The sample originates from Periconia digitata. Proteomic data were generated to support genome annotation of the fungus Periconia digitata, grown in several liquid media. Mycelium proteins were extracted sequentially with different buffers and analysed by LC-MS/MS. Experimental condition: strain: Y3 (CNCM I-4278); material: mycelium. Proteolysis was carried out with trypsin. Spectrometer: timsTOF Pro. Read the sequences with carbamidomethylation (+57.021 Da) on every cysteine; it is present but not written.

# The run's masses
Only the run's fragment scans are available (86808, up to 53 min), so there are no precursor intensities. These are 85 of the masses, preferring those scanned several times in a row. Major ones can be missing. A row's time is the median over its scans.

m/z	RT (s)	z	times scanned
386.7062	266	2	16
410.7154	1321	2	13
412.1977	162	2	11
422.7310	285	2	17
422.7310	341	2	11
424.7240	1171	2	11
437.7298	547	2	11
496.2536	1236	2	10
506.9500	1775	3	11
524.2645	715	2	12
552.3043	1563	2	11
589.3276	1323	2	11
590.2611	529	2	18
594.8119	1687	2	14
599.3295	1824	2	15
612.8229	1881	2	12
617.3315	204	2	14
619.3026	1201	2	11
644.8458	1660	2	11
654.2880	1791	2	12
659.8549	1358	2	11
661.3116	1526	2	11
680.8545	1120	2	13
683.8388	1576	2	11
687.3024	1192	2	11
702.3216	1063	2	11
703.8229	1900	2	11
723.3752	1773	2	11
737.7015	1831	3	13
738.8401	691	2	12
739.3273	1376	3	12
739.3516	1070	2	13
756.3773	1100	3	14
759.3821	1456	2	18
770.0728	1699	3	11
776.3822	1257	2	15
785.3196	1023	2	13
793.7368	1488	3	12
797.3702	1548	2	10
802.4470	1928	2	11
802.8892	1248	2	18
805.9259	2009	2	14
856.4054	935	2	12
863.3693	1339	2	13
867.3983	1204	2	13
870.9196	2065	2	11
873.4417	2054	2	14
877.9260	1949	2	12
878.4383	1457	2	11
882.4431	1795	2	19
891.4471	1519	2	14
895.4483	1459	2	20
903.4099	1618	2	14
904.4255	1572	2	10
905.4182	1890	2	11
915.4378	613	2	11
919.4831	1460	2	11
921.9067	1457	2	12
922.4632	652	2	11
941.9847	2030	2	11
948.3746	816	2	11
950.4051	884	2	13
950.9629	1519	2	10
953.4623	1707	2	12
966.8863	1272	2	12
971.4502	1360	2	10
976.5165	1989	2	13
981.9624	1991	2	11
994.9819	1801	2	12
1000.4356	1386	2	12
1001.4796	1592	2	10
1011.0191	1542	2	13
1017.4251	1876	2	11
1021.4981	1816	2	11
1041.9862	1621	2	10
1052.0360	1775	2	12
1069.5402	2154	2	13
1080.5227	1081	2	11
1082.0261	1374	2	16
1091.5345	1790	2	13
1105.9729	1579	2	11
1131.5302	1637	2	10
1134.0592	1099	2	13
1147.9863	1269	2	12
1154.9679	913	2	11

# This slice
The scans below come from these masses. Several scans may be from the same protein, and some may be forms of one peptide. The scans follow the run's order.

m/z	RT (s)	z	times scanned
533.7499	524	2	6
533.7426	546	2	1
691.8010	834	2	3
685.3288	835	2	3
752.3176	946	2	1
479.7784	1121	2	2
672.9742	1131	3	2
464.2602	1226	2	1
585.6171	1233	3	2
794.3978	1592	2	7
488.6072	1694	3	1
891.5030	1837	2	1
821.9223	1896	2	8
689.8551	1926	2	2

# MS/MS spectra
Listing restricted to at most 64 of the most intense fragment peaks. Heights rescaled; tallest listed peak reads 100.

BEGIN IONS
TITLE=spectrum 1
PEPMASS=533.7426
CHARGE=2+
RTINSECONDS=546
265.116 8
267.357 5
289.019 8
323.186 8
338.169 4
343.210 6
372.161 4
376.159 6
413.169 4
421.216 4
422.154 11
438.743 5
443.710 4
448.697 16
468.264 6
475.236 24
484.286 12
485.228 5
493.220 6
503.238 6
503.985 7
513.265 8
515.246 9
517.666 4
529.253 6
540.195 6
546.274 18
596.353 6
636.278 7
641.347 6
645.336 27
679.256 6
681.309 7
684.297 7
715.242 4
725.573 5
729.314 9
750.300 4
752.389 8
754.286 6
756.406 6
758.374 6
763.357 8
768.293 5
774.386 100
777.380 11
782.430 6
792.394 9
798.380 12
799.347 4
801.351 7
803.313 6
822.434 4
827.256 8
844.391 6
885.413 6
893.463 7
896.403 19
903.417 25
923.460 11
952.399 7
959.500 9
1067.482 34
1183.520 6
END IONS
Peptide matches:
1. YEEVAHYR (confidence 99%)
Explained peaks:
ion	m/z
a2	265.116
int(AHY)	372.161
b3	422.154
y7-17^2	443.710
y3	475.236
y4-17	529.253
y4	546.274
y5	645.336
b6	729.314
y6	774.386
y7-18	885.413
y7	903.417

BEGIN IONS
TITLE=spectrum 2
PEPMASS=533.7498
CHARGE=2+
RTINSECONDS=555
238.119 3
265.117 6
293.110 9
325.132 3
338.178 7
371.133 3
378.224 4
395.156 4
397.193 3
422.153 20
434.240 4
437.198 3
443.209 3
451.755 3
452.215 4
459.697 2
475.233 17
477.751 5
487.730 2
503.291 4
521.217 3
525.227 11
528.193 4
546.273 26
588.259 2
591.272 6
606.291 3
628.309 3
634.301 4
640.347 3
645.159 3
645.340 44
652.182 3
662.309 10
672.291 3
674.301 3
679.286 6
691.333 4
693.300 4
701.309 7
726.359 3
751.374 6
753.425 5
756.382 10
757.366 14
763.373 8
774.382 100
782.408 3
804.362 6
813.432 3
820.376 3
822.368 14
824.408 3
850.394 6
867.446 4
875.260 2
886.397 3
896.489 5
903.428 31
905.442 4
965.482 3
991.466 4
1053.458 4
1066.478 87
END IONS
Same precursor as scan 1 and at about the same time. Recurring here: scan 1's b3, y3, y4, y5, y6 and y7.
Peptide matches:
1. YEEVAHYR (confidence 99%)
Explained peaks:
ion	m/z
a2	265.117
b2	293.110
y2	338.178
b3	422.153
y7-18^2	443.209
y7^2	452.215
y3	475.233
b4	521.217
precursor-17^2	525.227
y4	546.273
y5-17	628.309
y5	645.340
y6	774.382
y7-17	886.397
y7	903.428
precursor	1066.478

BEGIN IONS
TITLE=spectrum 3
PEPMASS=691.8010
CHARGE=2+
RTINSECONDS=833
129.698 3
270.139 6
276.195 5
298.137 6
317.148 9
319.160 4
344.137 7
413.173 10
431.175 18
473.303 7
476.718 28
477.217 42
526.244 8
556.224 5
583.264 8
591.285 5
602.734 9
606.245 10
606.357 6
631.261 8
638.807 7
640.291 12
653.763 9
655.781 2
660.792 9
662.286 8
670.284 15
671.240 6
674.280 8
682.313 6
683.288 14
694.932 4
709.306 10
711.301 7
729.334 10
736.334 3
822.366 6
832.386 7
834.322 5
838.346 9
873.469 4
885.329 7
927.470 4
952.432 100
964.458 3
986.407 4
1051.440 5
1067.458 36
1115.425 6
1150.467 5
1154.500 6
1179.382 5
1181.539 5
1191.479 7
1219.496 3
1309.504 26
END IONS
Peptide matches:
1. DSLDPQSNEYSK (confidence 90%)
Explained peaks:
ion	m/z
b3-18	298.137
b4	431.175
y8^2	476.718
y4	526.244
y5	640.291
precursor-17^2	683.288
y6-18	709.306
y7-17	838.346
y8	952.432
b9	986.407
y9	1067.458

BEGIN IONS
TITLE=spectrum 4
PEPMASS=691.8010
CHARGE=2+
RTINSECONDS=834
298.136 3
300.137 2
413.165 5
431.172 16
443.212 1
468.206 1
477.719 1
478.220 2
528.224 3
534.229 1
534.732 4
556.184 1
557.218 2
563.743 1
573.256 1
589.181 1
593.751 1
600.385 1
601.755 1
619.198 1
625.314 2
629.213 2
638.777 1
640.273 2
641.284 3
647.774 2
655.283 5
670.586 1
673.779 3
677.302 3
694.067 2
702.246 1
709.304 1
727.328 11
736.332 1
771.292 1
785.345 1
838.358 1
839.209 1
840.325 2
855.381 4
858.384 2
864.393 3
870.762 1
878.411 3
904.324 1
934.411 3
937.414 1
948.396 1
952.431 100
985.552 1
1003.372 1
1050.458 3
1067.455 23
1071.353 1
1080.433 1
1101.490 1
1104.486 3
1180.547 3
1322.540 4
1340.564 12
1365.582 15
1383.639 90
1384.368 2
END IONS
Same precursor as scan 3 and at about the same time. Recurring here: scan 3's b4, y8 and y9.
Peptide matches:
1. DSLDPQSNEYSK (confidence 90%)
Explained peaks:
ion	m/z
b3-18	298.136
b4-18	413.165
b4	431.172
y8-17^2	468.206
b5	528.224
y9^2	534.229
y6-18	709.304
y6	727.328
y7-17	838.358
b8-17	840.325
y7	855.381
y8-18	934.411
y8	952.431
y9-17	1050.458
y9	1067.455
y10	1180.547

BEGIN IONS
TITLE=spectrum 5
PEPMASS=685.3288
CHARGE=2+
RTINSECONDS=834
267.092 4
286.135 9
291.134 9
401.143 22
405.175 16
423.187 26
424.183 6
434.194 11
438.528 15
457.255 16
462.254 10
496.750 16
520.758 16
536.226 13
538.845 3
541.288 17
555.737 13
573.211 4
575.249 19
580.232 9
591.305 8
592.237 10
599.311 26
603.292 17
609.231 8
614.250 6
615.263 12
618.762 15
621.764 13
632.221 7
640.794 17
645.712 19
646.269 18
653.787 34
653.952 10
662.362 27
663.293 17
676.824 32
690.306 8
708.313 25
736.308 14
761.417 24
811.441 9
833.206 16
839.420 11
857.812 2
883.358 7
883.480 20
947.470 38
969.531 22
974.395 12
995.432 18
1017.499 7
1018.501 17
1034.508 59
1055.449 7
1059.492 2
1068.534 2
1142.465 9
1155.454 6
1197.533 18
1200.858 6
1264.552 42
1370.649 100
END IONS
Peptide matches:
1. ATYSGEVAESTVR (confidence 99%)
Explained peaks:
ion	m/z
b4-18	405.175
b4	423.187
y5	591.305
precursor-17^2	676.824
b7-18	690.306
b7	708.313
y7	761.417
y9	947.470
b10	995.432
y10-17	1017.499
y10	1034.508

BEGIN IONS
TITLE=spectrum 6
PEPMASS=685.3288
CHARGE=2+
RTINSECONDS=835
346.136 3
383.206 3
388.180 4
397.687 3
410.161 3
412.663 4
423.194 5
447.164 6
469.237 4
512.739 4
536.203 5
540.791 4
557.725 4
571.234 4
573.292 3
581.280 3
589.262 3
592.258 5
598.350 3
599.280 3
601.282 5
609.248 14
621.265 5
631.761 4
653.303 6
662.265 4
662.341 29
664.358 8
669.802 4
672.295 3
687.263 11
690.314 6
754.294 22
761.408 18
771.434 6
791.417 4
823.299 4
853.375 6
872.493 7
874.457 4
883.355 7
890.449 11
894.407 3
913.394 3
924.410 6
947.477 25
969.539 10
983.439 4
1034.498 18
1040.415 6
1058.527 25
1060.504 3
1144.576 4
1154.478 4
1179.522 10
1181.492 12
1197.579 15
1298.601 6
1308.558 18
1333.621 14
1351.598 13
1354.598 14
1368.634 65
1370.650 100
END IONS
Same precursor as scan 5 and at about the same time. Shared peaks include that scan's b4, y7, y9 and y10.
Peptide matches:
1. ATYSGEVAESTVR (confidence 99%)
Explained peaks:
ion	m/z
b4	423.194
y5-18	573.292
y11^2	599.280
b6	609.248
y6	662.341
b7-18	690.314
y7	761.408
y8	890.449
y9	947.477
y10	1034.498
y11	1197.579
y12	1298.601

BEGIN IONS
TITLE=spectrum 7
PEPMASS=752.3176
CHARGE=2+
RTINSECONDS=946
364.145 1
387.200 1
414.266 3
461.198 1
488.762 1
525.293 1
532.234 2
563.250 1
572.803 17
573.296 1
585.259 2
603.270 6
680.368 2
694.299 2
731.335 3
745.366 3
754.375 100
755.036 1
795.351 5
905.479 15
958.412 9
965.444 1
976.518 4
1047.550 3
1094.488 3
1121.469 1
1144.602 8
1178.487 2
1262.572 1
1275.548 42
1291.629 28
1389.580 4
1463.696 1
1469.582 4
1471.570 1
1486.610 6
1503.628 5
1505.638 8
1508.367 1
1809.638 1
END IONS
Peptide matches:
1. NNPGYYTMSEEAK (confidence 99%)
Explained peaks:
ion	m/z
y6	694.299
y7	795.351
y8	958.412
y9	1121.469
y10	1178.487
y11	1275.548
y12	1389.580
precursor	1503.628

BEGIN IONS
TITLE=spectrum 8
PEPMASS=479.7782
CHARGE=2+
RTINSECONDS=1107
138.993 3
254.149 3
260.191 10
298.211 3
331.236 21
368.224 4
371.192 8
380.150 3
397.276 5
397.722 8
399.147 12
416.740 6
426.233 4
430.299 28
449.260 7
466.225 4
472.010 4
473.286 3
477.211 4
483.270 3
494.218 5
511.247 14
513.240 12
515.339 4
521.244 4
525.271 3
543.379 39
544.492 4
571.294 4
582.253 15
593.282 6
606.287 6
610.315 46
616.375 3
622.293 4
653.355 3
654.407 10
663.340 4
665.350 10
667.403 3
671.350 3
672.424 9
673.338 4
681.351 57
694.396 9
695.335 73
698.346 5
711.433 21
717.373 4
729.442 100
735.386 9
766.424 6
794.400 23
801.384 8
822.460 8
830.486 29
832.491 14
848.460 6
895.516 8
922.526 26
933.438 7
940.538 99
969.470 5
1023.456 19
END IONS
Peptide matches:
1. QTGELVALK (confidence 99%)
Explained peaks:
ion	m/z
y2	260.191
y3	331.236
int(LVAL)	397.276
b4-17	399.147
y4	430.299
b5-18	511.247
y5	543.379
b6-18	610.315
y6-18	654.407
y6	672.424
b7-18	681.351
y7-18	711.433
y7	729.442
y8	830.486

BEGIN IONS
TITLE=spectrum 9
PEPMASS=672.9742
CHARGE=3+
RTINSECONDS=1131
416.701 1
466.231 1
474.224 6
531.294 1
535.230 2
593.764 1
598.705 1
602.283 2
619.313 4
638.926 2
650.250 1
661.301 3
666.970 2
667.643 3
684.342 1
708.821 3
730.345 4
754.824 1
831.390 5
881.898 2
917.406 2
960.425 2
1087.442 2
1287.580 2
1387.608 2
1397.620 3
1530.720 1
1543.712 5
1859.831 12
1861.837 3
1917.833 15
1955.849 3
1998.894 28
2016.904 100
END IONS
Peptide matches:
1. VGTDDYEHGLVTQQPDSR (confidence 90%)
Explained peaks:
ion	m/z
y4	474.224
b10-18^2	535.230
b11^2	593.764
y5	602.283
y11^2	619.313
precursor-18^3	666.970
y6	730.345
y7	831.390
b10	1087.442
b12	1287.580
b13-18	1397.620
b14	1543.712
y17	1917.833
precursor	2016.904

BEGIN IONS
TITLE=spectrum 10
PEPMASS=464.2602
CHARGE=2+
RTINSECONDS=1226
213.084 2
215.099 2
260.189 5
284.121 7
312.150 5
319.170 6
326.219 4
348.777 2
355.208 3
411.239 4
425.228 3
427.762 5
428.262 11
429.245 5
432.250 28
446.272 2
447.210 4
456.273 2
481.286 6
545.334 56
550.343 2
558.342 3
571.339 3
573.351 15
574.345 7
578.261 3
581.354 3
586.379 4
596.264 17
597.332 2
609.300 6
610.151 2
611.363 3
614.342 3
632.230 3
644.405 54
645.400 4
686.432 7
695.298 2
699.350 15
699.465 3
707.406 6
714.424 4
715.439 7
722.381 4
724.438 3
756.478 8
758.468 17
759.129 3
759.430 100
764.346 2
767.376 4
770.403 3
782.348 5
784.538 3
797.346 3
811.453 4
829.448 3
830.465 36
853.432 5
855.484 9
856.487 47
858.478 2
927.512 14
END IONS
Peptide matches:
1. APDVLLGSR (confidence 99%)
Explained peaks:
ion	m/z
int(PD)	213.084
int(DV)	215.099
b3	284.121
y3	319.170
y4	432.250
y5	545.334
y6	644.405
y7	759.430
y8	856.487
precursor	927.512

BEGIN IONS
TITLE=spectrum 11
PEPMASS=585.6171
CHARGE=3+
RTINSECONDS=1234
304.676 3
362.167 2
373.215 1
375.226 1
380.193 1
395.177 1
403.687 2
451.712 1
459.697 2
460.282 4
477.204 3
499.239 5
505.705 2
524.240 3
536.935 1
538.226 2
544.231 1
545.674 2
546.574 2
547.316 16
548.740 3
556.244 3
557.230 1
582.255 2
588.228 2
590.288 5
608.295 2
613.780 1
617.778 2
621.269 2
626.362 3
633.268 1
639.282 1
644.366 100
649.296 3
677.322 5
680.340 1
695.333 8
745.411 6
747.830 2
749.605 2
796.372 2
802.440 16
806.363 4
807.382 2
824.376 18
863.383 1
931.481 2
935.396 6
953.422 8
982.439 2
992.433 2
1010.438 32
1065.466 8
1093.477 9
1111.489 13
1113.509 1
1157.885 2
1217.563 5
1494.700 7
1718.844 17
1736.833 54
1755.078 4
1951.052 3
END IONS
Peptide matches:
1. EIHLDSEEGTPSTAIR (confidence 99%)
Explained peaks:
ion	m/z
y7^2	373.215
b3	380.193
b7-18^2	403.687
y4	460.282
y5	547.316
b10^2	556.244
b5-18	590.288
b5	608.295
y6-18	626.362
b12-18^2	639.282
y6	644.366
b6-18	677.322
b6	695.333
y7	745.411
y8	802.440
b7-18	806.363
b7	824.376
y9	931.481
b8-18	935.396
b8	953.422
a9	982.439
b9-18	992.433
b9	1010.438
b10-18	1093.477
b10	1111.489
y14-18	1494.700

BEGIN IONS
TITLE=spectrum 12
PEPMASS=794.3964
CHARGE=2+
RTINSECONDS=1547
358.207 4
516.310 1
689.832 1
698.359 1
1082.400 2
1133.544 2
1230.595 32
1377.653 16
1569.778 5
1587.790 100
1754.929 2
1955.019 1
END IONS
Peptide matches:
1. PLFPGTTNEDQLQK (confidence 90%)
Explained peaks:
ion	m/z
b3	358.207
y4	516.310
y10	1133.544
y11	1230.595
y12	1377.653
precursor	1587.790

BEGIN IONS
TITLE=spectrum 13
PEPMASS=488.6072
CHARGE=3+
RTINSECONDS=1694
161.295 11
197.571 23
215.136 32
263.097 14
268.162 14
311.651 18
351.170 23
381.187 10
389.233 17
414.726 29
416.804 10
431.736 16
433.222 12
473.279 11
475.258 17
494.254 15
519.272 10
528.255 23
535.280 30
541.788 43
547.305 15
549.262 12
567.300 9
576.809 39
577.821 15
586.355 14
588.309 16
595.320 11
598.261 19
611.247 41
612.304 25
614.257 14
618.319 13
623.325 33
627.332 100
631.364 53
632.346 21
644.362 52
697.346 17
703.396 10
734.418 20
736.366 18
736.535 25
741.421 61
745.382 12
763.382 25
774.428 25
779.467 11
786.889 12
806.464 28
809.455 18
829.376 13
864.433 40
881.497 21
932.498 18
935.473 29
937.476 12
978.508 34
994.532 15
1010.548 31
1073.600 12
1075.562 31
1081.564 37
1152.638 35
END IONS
Peptide matches:
1. PLTAAELHLELEK (confidence 95%)
Explained peaks:
ion	m/z
y3	389.233
y10^2	576.809
y11-18^2	618.319
y11^2	627.332
y5	631.364
y7	881.497
y8	1010.548
b10	1075.562
y9	1081.564

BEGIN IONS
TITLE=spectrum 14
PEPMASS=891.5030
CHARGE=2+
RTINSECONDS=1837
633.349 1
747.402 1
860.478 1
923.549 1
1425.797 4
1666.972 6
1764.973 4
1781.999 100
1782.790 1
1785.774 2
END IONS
Peptide matches:
1. DLKPQNLLINTSGQLK (confidence 90%)
Explained peaks:
ion	m/z
y6	633.349
y7	747.402
y8	860.478
y13	1425.797
y15	1666.972
precursor	1781.999

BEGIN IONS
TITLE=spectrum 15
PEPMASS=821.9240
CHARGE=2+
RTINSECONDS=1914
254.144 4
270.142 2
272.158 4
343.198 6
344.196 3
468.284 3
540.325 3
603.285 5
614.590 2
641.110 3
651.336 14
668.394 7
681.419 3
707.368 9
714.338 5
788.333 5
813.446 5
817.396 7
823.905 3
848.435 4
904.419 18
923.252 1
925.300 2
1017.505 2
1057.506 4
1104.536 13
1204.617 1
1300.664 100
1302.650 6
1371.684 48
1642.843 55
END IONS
Peptide matches:
1. ASIAPVSLSLTDDEPK (confidence 90%)
Explained peaks:
ion	m/z
b3-18	254.144
b3	272.158
b4	343.198
y7	817.396
y8	904.419
y9	1017.505
y10	1104.536
y12	1300.664
y13	1371.684
precursor	1642.843

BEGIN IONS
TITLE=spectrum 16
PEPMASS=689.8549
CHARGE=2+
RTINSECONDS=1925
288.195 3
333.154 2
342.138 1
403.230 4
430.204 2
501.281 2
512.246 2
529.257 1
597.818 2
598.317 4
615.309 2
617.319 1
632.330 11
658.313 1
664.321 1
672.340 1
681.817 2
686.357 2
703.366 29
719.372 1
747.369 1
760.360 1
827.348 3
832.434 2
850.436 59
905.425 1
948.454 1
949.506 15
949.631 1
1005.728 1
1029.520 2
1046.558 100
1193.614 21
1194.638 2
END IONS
Peptide matches:
1. ANFPVFATQDLR (confidence 99%)
Explained peaks:
ion	m/z
y2	288.195
b3	333.154
y3	403.230
b4	430.204
b5-17	512.246
y5-17	615.309
y5	632.330
y6	703.366
b7	747.369
y7-18	832.434
y7	850.436
y8	949.506
y9-17	1029.520
y9	1046.558
y10	1193.614

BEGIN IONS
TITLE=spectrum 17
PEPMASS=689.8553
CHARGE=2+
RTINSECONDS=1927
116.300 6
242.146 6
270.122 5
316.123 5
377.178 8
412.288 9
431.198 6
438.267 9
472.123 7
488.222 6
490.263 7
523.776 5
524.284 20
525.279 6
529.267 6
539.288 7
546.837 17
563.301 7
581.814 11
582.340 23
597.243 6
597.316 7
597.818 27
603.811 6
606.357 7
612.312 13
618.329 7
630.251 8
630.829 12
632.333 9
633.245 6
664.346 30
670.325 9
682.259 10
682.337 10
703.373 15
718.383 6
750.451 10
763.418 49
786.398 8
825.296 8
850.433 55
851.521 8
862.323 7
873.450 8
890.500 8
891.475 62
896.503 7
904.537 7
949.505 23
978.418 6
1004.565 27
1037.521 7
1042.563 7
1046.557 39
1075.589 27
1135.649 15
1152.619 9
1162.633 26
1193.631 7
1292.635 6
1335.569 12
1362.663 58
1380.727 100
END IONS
Same precursor as scan 16 and at about the same time. Shared peaks include scan 16's y5, y6, y7, y8, y9 and y10.
Peptide matches:
1. ANFPVFATQDLR (confidence 99%)
Explained peaks:
ion	m/z
b3-17	316.123
y9^2	523.776
b5	529.267
y10^2	597.316
y5	632.333
y6	703.373
y7	850.433
y8	949.505
y9	1046.557
y10	1193.631

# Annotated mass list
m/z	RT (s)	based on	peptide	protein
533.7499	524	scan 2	YEEVAHYR	Uncharacterized protein (A0A9W4US28)
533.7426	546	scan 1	YEEVAHYR	Uncharacterized protein (A0A9W4US28)
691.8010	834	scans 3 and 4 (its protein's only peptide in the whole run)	DSLDPQSNEYSK	Uncharacterized protein (A0A9W4UAZ8) (rests on one peptide)
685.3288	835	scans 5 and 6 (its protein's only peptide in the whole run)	ATYSGEVAESTVR	Uncharacterized protein (A0A9W4U497) (rests on one peptide)
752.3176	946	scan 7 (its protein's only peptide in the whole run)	NNPGYYTMSEEAK	AB hydrolase-1 domain-containing protein (A0A9W4XHN1) (rests on one peptide)
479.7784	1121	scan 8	QTGELVALK	Negative regulator of the PHO system (A0A9W4UN80)
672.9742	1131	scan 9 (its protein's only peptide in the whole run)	VGTDDYEHGLVTQQPDSR	TMS membrane protein/tumor differentially expressed protein (A0A9W4XP34) (rests on one peptide)
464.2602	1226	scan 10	APDVLLGSR	Negative regulator of the PHO system (A0A9W4UN80)
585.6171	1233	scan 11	EIHLDSEEGTPSTAIR	Negative regulator of the PHO system (A0A9W4UN80)
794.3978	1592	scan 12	PLFPGTTNEDQLQK	Negative regulator of the PHO system (A0A9W4UN80)
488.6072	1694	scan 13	PLTAAELHLELEK	Uncharacterized protein (A0A9W4US28)
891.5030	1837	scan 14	DLKPQNLLINTSGQLK	Negative regulator of the PHO system (A0A9W4UN80)
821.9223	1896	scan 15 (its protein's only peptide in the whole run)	ASIAPVSLSLTDDEPK	NDT80 domain-containing protein (A0A9W4USZ9) (rests on one peptide)
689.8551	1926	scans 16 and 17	ANFPVFATQDLR	Negative regulator of the PHO system (A0A9W4UN80)

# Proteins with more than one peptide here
- Scans 1, 2 and 13: 2 peptides of Uncharacterized protein (PDIGIT_LOCUS13600, A0A9W4US28). These scans cover residues 68-80 and 193-200 of its 268 residues.
- Scans 8, 10, 11, 12, 14, 16 and 17: 6 peptides of Negative regulator of the PHO system (PDIGIT_LOCUS10872, A0A9W4UN80). These scans cover residues 31-55, 133-148, 176-184, 207-220 and 244-255 of its 326 residues.